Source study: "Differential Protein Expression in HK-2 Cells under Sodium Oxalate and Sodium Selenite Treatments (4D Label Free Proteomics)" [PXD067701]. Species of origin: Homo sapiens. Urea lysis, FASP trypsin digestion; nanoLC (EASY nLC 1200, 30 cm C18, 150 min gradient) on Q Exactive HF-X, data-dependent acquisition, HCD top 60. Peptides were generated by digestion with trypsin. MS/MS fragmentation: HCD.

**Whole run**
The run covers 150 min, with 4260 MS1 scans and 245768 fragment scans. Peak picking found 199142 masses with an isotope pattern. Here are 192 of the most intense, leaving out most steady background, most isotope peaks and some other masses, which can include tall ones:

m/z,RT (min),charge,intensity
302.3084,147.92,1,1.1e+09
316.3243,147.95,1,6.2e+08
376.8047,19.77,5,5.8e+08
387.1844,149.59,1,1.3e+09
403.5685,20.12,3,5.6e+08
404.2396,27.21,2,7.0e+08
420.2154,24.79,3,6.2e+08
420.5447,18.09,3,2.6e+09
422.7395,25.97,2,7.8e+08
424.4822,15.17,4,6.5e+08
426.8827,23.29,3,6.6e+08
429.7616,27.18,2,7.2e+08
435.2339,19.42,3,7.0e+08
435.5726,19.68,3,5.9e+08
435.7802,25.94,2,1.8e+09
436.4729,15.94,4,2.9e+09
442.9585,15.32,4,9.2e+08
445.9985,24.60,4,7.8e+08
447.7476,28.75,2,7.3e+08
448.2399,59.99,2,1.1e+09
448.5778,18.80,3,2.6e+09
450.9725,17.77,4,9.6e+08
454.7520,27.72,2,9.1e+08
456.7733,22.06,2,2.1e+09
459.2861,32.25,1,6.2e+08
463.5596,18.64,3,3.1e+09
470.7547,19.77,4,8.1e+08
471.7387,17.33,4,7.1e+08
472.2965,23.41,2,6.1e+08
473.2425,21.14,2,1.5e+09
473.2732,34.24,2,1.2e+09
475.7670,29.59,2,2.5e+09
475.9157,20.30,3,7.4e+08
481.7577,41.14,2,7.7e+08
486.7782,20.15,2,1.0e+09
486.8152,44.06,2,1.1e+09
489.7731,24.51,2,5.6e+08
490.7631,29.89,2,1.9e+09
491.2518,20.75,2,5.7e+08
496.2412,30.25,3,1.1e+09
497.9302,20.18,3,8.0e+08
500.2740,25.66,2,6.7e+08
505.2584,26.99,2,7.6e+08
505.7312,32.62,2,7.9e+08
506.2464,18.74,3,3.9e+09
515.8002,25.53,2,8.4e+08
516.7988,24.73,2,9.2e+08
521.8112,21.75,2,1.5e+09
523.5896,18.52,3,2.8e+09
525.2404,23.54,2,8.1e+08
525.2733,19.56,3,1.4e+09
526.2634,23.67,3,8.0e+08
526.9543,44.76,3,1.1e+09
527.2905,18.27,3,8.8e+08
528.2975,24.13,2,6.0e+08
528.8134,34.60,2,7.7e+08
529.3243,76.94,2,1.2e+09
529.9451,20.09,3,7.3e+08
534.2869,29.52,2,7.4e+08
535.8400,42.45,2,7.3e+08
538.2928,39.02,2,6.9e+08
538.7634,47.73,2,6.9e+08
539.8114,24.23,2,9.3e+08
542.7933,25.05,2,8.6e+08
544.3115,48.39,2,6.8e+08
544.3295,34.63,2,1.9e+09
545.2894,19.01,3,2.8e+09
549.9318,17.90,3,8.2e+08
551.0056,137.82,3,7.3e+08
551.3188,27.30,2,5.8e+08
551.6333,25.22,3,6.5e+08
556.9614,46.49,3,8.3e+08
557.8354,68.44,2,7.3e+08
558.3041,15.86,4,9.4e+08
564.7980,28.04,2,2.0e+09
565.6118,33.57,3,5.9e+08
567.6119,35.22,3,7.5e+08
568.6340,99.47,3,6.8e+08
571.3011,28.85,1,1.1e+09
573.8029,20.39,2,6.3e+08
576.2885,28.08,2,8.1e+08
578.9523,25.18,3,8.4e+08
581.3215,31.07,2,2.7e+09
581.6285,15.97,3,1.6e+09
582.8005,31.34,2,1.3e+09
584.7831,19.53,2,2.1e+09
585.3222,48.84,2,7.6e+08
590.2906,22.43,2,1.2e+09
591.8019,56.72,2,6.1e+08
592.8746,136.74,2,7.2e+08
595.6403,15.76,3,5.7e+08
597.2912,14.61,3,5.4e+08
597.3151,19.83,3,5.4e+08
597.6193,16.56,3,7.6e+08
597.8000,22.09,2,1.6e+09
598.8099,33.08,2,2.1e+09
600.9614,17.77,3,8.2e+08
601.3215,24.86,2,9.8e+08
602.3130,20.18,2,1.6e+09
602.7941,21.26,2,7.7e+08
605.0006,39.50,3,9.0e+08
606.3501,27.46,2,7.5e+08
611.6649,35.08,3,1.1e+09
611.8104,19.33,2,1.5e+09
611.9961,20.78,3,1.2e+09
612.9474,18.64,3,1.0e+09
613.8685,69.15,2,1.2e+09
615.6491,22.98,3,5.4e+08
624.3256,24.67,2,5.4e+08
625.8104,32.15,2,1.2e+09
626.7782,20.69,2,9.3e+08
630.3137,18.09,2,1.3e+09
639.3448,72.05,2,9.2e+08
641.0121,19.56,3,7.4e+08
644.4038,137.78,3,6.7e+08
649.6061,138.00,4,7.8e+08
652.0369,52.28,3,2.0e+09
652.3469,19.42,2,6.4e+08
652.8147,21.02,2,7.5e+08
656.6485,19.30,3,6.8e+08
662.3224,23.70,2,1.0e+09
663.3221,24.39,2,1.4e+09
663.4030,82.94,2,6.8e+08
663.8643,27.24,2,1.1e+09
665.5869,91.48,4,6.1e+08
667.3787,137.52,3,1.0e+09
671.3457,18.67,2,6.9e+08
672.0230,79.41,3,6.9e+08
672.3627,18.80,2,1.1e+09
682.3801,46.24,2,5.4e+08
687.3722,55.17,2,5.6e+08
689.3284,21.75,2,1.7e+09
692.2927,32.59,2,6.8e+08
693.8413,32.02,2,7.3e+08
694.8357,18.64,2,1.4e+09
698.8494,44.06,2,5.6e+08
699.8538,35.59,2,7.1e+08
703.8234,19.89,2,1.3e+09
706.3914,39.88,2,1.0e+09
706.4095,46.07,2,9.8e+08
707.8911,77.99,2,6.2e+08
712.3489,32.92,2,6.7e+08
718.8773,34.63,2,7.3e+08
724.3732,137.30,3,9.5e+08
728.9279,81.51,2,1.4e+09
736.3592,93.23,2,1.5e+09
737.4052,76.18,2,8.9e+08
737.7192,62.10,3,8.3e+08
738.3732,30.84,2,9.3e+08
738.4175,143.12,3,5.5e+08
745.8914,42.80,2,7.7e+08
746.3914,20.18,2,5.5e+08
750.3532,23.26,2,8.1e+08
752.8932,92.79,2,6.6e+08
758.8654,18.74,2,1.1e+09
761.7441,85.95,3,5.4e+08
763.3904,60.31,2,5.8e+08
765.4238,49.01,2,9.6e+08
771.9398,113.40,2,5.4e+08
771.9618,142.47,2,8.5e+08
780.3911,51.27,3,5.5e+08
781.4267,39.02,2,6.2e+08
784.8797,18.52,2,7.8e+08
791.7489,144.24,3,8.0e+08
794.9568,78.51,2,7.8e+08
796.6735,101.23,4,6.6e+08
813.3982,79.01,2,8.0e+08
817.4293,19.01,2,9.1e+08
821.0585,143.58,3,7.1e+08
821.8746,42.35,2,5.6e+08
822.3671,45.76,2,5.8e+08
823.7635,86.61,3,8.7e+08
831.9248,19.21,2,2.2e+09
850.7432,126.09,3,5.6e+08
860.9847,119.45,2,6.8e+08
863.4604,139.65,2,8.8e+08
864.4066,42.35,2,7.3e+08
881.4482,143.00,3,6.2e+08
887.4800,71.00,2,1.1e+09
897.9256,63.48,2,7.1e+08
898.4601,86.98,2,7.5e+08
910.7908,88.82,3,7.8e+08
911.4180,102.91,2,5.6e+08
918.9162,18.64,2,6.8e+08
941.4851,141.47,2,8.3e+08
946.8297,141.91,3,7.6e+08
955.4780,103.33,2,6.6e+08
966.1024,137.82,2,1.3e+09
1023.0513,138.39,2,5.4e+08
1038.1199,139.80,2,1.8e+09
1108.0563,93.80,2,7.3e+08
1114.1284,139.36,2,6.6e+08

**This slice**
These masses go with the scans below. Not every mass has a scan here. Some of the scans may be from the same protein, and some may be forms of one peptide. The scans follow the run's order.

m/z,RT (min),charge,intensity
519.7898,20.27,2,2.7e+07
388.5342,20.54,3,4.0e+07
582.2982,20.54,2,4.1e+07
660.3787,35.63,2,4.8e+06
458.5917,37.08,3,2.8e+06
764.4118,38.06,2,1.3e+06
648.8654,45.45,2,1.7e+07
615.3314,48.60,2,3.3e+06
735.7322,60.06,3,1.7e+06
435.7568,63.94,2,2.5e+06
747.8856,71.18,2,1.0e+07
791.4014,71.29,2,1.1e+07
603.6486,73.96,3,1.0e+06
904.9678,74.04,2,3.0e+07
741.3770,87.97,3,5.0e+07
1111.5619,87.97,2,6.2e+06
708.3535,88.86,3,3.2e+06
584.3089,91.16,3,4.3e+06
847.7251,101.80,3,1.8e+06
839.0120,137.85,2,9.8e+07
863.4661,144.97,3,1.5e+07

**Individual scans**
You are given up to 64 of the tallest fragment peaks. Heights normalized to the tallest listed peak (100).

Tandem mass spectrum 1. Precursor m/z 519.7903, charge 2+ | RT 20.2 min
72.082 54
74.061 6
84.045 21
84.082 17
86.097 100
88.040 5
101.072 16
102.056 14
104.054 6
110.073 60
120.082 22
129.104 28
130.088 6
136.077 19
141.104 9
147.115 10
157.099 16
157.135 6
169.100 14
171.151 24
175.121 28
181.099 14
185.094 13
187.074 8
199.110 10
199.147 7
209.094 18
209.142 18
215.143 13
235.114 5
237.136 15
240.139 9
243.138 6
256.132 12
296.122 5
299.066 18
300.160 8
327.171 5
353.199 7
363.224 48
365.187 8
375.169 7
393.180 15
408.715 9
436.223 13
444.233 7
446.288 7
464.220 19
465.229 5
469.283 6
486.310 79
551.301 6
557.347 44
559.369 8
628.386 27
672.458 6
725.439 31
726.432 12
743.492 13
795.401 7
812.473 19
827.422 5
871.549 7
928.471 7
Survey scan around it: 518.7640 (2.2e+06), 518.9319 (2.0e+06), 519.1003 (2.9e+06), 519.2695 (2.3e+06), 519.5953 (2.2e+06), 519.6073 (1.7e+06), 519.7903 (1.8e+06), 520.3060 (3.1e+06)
Best hit: EPSPAAPTLR, 0.99
Peak labels:
86.097,L/I immonium
486.310,y4
363.224,y7^2+
557.347,y5
725.439,y7
175.121,y1
628.386,y6
84.045,E-18 immonium
464.220,b5-18
812.473,y8
209.094,b2-18
157.099,internal PS-28
393.180,b4-18
169.100,internal PA
102.056,a1
215.143,internal TL
185.094,internal PS
256.132,internal SPA
199.110,a2
141.104,internal PA-28
240.139,internal PAA
74.061,T immonium
469.283,y4-17
327.171,internal SPAA

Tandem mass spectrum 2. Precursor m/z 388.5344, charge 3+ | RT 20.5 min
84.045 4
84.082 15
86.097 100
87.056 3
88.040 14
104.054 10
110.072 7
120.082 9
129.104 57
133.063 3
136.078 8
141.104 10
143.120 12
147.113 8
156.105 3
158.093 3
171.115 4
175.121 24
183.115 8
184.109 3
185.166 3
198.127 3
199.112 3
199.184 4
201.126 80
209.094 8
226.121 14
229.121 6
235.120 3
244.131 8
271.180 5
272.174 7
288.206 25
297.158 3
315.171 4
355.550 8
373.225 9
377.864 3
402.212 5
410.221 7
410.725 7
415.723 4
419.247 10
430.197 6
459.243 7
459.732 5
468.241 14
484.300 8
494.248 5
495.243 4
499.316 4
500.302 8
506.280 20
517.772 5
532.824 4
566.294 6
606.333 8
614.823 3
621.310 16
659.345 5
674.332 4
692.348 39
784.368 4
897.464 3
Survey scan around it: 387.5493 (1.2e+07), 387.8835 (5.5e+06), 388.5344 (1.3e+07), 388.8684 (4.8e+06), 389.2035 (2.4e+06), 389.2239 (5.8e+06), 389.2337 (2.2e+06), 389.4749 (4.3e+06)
Best hit: DLDKADSMIR, 0.99
Peak labels:
86.097,L/I immonium
201.126,a2
692.348,y6
288.206,y2
175.121,y1
506.280,y4
621.310,y5
84.082,K-17 immonium
88.040,a1
468.241,y8^2+
419.247,y3
104.054,M immonium
244.131,internal DK
410.725,y7^2+
229.121,b2
430.197,internal DKAD
402.212,y7-17^2+
459.732,y8-17^2+
271.180,y2-17
674.332,y6-18
495.243,b9^2+
315.171,internal DKA
158.093,y1-17

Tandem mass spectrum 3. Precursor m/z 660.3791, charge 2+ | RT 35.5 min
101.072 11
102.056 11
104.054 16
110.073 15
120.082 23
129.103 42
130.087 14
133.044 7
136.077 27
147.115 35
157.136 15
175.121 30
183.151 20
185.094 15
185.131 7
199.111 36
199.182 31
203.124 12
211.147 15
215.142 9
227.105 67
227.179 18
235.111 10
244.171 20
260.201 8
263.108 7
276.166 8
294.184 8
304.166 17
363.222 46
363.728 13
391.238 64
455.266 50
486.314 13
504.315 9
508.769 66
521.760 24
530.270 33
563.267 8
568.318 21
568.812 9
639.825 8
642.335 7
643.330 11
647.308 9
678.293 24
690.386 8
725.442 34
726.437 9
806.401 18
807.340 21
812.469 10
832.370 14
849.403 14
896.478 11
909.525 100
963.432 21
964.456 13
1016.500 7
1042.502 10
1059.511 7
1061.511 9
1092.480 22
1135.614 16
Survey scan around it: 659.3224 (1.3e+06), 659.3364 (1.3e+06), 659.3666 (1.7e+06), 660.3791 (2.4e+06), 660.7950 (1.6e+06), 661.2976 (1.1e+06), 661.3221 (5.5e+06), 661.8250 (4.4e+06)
Against scan 1, the neutral mass is about 281.18 Da heavier. Recurring here: scan 1's y1, y4, y7, y7^2+ and y8.
Best hit: ALPEPSPAAPTLR, 0.80 / none of these, 0.20
Peak labels:
909.525,y9
455.266,y9^2+
363.222,y7^2+
725.442,y7
175.121,y1
568.318,y11^2+
1135.614,y11
157.136,a2
486.314,y4
102.056,E immonium
812.469,y8
185.131,b2

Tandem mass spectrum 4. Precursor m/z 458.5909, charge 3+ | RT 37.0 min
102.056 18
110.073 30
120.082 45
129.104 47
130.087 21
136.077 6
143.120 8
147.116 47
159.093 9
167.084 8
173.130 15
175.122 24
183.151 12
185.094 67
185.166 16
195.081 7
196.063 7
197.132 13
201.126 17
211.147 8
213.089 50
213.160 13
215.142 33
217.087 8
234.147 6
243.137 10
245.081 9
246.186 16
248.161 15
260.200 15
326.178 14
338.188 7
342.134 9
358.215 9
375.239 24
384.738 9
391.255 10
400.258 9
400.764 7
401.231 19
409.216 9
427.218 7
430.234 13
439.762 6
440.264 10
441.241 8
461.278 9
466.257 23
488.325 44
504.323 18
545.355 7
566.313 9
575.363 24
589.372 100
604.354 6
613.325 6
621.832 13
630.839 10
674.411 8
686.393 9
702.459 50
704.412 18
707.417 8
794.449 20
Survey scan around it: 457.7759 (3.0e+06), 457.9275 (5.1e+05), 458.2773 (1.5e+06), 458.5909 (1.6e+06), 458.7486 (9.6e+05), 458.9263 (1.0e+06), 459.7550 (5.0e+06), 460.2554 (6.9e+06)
Best hit: LESLHSFVAAATK, 0.90
Peak labels:
129.104,y1-18
147.116,y1
120.082,F immonium
215.142,a2
110.073,H immonium
466.257,y9^2+
130.087,y1-17
794.449,y8
102.056,E immonium
248.161,y2
621.832,y12-18^2+
243.137,b2
630.839,y12^2+
566.313,y11^2+
461.278,y5
707.417,y7
338.188,internal SLH

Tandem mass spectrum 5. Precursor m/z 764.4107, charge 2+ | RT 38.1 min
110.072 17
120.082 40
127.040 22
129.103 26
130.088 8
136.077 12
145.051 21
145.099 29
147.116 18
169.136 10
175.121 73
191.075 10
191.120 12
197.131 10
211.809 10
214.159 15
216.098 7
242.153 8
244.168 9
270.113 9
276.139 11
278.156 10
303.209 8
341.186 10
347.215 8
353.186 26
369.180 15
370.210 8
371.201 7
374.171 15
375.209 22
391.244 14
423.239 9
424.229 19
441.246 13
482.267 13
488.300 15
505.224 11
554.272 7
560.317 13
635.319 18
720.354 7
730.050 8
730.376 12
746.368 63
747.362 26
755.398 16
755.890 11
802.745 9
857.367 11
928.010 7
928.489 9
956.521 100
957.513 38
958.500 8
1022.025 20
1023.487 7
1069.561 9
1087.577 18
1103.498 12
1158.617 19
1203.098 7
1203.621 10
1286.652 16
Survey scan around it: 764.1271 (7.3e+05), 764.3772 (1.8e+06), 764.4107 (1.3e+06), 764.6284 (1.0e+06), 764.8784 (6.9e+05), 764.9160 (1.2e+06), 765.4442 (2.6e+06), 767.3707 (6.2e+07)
Best hit: QIQAMPLADSQAVR, 0.99
Peak labels:
956.521,y9
175.121,y1
746.368,y7
353.186,b3-17
1087.577,y10
635.319,y12-17^2+
1286.652,y12
755.398,p-18^2+
214.159,a2
560.317,y5
441.246,b4
755.890,p-17^2+
1069.561,y10-18
423.239,b4-18
370.210,b3
242.153,b2
554.272,b5-18

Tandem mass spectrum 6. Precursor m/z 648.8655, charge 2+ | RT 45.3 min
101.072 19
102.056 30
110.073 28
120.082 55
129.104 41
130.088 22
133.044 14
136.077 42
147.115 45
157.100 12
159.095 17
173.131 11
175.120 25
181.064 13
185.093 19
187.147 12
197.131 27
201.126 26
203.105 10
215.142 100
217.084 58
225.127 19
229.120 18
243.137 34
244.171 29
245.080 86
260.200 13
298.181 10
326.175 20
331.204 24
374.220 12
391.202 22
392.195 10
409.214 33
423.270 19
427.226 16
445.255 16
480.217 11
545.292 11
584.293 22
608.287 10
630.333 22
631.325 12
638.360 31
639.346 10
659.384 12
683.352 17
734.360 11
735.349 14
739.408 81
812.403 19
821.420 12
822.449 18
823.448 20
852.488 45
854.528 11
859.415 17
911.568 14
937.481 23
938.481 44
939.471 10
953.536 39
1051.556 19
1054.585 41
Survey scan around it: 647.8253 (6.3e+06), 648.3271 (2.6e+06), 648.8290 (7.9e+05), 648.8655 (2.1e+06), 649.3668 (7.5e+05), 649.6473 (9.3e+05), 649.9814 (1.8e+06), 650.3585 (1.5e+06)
Best hit: ELTTLTSQYIK, 0.99
Peak labels:
215.142,a2
739.408,y6
147.115,y1
852.488,y7
136.077,Y immonium
129.104,y1-18
1054.585,y9
953.536,y8
243.137,b2
638.360,y5
102.056,a1
130.088,y1-17
326.175,b3-18
101.072,Q immonium
225.127,b2-18
423.270,y3
427.226,b4-18
260.200,y2
480.217,internal TSQY

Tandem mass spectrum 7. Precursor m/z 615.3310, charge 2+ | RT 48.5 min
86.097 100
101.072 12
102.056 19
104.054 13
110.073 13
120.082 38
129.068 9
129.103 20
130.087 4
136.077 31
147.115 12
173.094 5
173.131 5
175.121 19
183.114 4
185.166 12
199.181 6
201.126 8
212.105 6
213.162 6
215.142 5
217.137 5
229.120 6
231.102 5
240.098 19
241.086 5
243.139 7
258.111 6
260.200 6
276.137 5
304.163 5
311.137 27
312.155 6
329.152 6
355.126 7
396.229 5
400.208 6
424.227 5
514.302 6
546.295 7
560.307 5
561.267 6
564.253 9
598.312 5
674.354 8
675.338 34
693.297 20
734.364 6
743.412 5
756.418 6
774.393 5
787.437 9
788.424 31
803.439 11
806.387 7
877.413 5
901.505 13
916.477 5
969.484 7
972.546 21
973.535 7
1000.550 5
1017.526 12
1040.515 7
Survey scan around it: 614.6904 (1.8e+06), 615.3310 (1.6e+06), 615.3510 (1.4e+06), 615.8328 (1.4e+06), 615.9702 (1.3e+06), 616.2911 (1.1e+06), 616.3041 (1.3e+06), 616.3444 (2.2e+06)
Best hit: EQALLEEIER, 0.99
Peak labels:
86.097,L/I immonium
675.338,y5
788.424,y6
311.137,b3-18
972.546,y8
175.121,y1
240.098,b2-18
102.056,a1
901.505,y7
101.072,Q immonium
243.139,internal LE
546.295,y4
258.111,b2
329.152,b3
215.142,internal LE-28
424.227,b4-18
304.163,y2
241.086,b2-17

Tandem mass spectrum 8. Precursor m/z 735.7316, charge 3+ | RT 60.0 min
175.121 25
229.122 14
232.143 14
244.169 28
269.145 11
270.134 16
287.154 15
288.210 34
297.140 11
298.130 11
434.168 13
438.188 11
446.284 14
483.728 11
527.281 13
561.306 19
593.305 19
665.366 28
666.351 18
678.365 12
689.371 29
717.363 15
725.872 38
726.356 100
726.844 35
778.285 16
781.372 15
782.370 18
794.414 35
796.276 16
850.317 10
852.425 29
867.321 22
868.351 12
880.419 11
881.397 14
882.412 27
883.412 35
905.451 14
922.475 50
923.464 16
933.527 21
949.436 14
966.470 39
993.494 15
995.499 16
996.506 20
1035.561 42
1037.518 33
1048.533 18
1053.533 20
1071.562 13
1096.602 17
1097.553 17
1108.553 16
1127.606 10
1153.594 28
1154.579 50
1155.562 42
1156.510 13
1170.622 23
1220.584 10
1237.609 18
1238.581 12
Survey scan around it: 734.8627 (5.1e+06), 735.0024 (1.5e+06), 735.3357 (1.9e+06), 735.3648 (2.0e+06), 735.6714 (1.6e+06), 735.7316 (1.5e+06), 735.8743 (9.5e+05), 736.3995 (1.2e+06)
Best hit: K(+43.01)PKVQSGSESVIQEYVDLR, 0.30 / KPK(+43.01)VQSGSESVIQEYVDLR, 0.10 / none of these, 0.60
Peak labels (first sequence):
922.475,y7
1035.561,y8
794.414,y6
288.210,y2
1153.594,b11-17
665.366,y5
175.121,y1
1170.622,b11
1053.533,b10-18
905.451,y7-17
527.281,b10-18^2+
1071.562,b10

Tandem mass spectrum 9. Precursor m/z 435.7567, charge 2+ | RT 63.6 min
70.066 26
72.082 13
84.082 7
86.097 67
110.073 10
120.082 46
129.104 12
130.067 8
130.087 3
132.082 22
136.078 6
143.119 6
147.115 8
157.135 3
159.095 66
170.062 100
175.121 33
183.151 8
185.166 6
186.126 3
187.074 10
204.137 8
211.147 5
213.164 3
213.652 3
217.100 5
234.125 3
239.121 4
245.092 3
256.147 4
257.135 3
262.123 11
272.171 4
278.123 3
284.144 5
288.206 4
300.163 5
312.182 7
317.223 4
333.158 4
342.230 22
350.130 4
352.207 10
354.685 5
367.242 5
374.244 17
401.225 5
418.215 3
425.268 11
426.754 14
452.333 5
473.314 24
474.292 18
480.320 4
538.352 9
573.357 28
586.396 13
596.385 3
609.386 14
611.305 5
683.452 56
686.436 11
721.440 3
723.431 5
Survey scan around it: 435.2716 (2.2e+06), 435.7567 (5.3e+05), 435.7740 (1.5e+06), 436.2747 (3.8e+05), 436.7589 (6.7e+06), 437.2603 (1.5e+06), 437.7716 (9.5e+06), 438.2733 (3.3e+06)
Best hit: FNAIIHR, 0.45 / FNALIHR, 0.45
Peak labels (first sequence):
86.097,L/I immonium
120.082,F immonium
175.121,y1
426.754,p-18^2+
609.386,y5
262.123,b2
425.268,y3
110.073,H immonium
538.352,y4
312.182,y2
723.431,y6
333.158,b3
234.125,a2
245.092,b2-17

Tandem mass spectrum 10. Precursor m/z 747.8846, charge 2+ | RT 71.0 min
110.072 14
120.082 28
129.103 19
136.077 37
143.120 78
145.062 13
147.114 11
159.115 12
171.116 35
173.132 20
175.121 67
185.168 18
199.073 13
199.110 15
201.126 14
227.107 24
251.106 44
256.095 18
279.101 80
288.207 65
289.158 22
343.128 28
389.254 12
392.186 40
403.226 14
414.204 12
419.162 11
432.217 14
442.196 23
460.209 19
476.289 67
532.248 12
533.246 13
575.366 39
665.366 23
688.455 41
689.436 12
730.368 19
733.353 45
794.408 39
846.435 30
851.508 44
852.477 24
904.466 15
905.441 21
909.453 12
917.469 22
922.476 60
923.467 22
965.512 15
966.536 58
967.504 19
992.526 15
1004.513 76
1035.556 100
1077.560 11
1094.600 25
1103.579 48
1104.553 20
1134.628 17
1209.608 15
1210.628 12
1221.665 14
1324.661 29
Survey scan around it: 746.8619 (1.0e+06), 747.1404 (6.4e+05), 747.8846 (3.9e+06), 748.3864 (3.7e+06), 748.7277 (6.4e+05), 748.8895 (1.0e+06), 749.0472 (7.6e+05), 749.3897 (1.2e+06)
Best hit: GSESVIQEYVDLR, 0.99
Peak labels:
1035.556,y8
175.121,y1
288.207,y2
922.476,y7
392.186,internal EYV
794.408,y6
136.077,Y immonium
343.128,b4-18
442.196,b5-18
665.366,y5
905.441,y7-17
460.209,b5
256.095,b3-18
1134.628,y9
904.466,y7-18
432.217,a5
1221.665,y10
145.062,b2

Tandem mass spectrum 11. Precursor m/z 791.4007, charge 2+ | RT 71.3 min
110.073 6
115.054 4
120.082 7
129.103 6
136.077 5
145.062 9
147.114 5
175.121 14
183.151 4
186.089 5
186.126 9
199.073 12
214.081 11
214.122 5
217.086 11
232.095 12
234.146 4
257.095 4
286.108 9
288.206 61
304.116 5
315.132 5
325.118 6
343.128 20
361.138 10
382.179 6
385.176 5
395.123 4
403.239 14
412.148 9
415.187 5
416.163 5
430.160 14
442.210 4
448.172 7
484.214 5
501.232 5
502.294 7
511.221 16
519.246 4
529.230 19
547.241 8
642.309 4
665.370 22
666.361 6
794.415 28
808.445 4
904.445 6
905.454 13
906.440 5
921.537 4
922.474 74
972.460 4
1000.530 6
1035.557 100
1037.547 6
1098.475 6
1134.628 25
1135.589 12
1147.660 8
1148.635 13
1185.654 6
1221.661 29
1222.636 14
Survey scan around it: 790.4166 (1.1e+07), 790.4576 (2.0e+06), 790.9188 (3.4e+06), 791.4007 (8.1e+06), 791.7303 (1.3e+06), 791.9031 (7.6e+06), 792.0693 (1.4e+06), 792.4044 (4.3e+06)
Compared with scan 10, the neutral mass is about 87.03 Da heavier. Shared peaks include scan 10's y1, y2, y5, y6, y7, y8, y9 and y10. Shifted by that mass: scan 10's b2 to 232.095 (b3 here), b5 to 547.241 (b6 here).
Best hit: SGSESVIQEYVDLR, 0.99
Peak labels:
1035.557,y8
922.474,y7
288.206,y2
1221.661,y10
794.415,y6
1134.628,y9
665.370,y5
343.128,b4-18
529.230,b6-18
175.121,y1
430.160,b5-18
905.454,y7-17
232.095,b3
199.073,internal SE-18
217.086,internal SE
214.081,b3-18
361.138,b4
286.108,internal SES-18
145.062,b2
547.241,b6
448.172,b5
136.077,Y immonium
304.116,internal SES
519.246,a6

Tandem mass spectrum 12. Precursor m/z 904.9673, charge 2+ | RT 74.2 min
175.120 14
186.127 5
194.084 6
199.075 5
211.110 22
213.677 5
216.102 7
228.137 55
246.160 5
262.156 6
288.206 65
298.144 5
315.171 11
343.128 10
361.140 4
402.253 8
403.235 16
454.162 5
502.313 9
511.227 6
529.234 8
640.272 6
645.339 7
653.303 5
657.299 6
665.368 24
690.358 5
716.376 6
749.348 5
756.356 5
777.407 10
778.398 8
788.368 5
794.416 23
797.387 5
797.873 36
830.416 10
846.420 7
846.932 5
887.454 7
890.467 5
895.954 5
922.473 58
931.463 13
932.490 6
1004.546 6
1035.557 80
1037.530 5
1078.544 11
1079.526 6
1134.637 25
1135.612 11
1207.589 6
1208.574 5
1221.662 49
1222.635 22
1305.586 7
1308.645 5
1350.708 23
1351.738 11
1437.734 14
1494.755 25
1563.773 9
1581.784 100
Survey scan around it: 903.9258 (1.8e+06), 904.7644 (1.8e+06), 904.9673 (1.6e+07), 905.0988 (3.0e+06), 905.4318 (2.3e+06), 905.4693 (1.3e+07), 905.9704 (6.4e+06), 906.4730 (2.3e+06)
Relative to scan 11, this peptide measures about 227.13 Da heavier. Shared peaks include scan 11's y1, y2, y5, y6, y7, y8, y9 and y10.
Best hit: VQSGSESVIQEYVDLR, 0.99
Peak labels:
1581.784,y14
1035.557,y8
288.206,y2
922.473,y7
228.137,b2
1221.662,y10
1134.637,y9
1494.755,y13
665.368,y5
794.416,y6
1350.708,y11
211.110,b2-17
403.235,y3
175.120,y1
1437.734,y12
315.171,b3
1563.773,y14-18
216.102,internal QS
887.454,b9
846.420,y15-18^2+
657.299,b7-18
756.356,b8-18
298.144,b3-17
895.954,p-18^2+
361.140,internal SGSE

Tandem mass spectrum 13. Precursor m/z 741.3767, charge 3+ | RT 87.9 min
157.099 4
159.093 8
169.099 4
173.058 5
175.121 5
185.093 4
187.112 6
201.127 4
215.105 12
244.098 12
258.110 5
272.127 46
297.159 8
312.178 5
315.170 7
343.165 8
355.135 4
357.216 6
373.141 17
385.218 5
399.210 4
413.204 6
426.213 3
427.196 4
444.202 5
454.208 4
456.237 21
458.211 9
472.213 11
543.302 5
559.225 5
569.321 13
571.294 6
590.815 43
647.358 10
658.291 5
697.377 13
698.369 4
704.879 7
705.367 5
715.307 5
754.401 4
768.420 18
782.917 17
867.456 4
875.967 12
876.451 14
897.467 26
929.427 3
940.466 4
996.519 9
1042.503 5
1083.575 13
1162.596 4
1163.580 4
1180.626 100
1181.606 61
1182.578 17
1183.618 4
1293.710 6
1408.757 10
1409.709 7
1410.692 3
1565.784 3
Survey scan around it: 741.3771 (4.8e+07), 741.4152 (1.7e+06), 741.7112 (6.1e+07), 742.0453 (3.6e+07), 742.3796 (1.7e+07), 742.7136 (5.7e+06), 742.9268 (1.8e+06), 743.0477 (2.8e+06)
Best hit: VDGAEWGVDLPSVEAQLGSHR, 0.99
Peak labels:
1180.626,y11
272.127,b3
590.815,y11^2+
897.467,y8
456.237,y4
768.420,y7
373.141,internal DGAE
782.917,y15^2+
569.321,y5
697.377,y6
1083.575,y10
875.967,y16^2+
215.105,b2
244.098,internal DGA
472.213,b5
1408.757,y13
647.358,y12^2+
458.211,internal WGVD
996.519,y9
343.165,b4
159.093,W immonium
704.879,y13^2+
315.170,a4
1293.710,y12
187.112,a2
715.307,b7
175.121,y1
658.291,b6
1042.503,b10
312.178,y2
258.110,internal GAE
173.058,internal DG
1163.580,y11-17
399.210,y3
754.401,y14^2+
867.456,y16-17^2+
157.099,internal GV
1162.596,y11-18
185.093,internal PS
940.466,y17^2+
929.427,b9

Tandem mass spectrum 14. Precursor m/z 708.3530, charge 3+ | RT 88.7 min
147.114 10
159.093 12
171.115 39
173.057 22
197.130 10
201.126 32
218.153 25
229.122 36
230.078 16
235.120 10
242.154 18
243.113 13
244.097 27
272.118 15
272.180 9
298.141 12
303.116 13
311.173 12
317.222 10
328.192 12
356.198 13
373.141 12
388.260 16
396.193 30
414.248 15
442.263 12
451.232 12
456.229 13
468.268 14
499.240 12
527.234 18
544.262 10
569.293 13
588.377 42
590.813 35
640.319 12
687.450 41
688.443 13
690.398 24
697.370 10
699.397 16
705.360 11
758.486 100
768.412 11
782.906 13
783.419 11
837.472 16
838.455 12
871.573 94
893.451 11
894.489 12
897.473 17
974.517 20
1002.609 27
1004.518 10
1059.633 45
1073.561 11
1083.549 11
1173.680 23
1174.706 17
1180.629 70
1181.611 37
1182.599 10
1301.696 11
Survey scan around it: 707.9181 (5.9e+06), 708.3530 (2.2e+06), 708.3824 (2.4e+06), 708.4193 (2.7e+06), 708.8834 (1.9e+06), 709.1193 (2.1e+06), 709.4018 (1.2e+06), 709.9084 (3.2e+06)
Against scan 13, this peptide measures about 99.07 Da lighter. Shared peaks include scan 13's y4, y6, y7, y8, y11, y11^2+ and y15^2+. Shifted by that mass: that scan's b3 to 173.057 (b2 here), b4 to 244.097 (b3 here), b5 to 373.141 (b4 here).
Best hit: DGAEWGVDLPSVEAQLGSHR, 0.90
Peak labels:
1180.629,y11
590.813,y11^2+
244.097,b3
173.057,b2
897.473,y8
456.229,y4
782.906,y15^2+
159.093,W immonium
373.141,b4
768.412,y7
1083.549,y10
697.370,y6
1004.518,y19^2+

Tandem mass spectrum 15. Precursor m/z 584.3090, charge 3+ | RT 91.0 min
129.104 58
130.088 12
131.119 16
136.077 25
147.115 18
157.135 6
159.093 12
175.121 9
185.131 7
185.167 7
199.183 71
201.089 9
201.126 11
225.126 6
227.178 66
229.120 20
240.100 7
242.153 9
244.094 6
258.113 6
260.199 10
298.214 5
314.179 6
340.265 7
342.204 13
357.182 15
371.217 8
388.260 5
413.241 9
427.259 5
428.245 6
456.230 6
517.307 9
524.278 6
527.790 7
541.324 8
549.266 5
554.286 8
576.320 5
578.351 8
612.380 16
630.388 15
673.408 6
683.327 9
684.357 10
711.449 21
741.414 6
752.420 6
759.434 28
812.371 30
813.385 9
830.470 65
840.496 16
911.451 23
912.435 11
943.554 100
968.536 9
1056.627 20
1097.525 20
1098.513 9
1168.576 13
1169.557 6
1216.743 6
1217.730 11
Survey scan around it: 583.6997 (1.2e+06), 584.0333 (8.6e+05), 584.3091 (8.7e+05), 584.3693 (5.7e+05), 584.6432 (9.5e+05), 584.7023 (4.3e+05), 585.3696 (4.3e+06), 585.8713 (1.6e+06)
Best hit: LQDLLAWVEENQHR, 0.90
Peak labels:
812.371,y6
911.451,y7
1097.525,y8
357.182,b3
159.093,W immonium
175.121,y1
683.327,y5
242.153,b2
554.286,y4
456.230,y7^2+
225.126,b2-17
549.266,y8^2+

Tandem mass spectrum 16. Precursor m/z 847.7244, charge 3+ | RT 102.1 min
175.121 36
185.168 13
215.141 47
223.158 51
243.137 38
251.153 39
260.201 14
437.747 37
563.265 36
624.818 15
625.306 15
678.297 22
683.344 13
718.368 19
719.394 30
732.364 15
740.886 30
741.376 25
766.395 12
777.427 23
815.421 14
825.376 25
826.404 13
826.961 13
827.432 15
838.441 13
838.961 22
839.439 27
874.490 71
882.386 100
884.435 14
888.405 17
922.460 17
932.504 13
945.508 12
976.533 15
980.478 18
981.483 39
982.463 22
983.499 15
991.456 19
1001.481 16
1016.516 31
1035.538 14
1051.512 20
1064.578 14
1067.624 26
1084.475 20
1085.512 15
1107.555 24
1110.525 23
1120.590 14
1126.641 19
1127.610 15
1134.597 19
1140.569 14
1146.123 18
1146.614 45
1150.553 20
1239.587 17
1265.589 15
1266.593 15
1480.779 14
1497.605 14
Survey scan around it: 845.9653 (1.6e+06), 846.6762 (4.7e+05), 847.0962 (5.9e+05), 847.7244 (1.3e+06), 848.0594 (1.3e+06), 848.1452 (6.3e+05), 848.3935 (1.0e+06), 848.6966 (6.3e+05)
Best hit: ELMWLNEKEEEEVGFDWSDR, 0.90
Peak labels:
882.386,y7
215.141,a2
243.137,b2
563.265,y4
175.121,y1
678.297,y5
991.456,y16^2+

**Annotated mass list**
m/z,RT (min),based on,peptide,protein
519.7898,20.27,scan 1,EPSPAAPTLR,PLEC
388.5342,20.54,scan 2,DLDKADSMIR,PLEC
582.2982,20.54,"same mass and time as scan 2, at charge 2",DLDKADSMIR,PLEC
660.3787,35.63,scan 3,ALPEPSPAAPTLR (uncertain),"PLEC, if the peptide is right"
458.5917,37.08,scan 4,LESLHSFVAAATK,PLEC
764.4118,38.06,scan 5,QIQAMPLADSQAVR,PLEC
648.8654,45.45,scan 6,ELTTLTSQYIK,PLEC
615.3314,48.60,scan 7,EQALLEEIER,PLEC
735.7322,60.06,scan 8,K(+43.01)PKVQSGSESVIQEYVDLR (only a guess),"PLEC, if the peptide is right"
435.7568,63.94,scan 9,FNAIIHR (I or L uncertain),PLEC (or a close relative)
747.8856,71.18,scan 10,GSESVIQEYVDLR,PLEC
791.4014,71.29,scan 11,SGSESVIQEYVDLR,PLEC
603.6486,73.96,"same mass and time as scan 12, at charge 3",VQSGSESVIQEYVDLR,PLEC
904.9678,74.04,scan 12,VQSGSESVIQEYVDLR,PLEC
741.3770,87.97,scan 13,VDGAEWGVDLPSVEAQLGSHR,PLEC
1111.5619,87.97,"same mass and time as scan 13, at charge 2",VDGAEWGVDLPSVEAQLGSHR,PLEC
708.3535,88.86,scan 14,DGAEWGVDLPSVEAQLGSHR,PLEC
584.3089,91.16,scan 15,LQDLLAWVEENQHR,PLEC
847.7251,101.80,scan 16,ELMWLNEKEEEEVGFDWSDR,PLEC
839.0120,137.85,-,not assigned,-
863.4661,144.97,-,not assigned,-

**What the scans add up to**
- Scans 1, 2, 4, 5, 6, 7, 9, 10, 11, 12, 13, 14, 15 and 16: 14 peptides of Plectin (PLEC, Q15149). These scans cover residues 330-336, 578-587, 662-696, 752-784, 1192-1201, 1369-1382, 1388-1397, 1442-1457 and 1462-1472 of its 4684 residues. 1 of the peptides could also come from a close relative. Scans 3 and 8 may belong here too.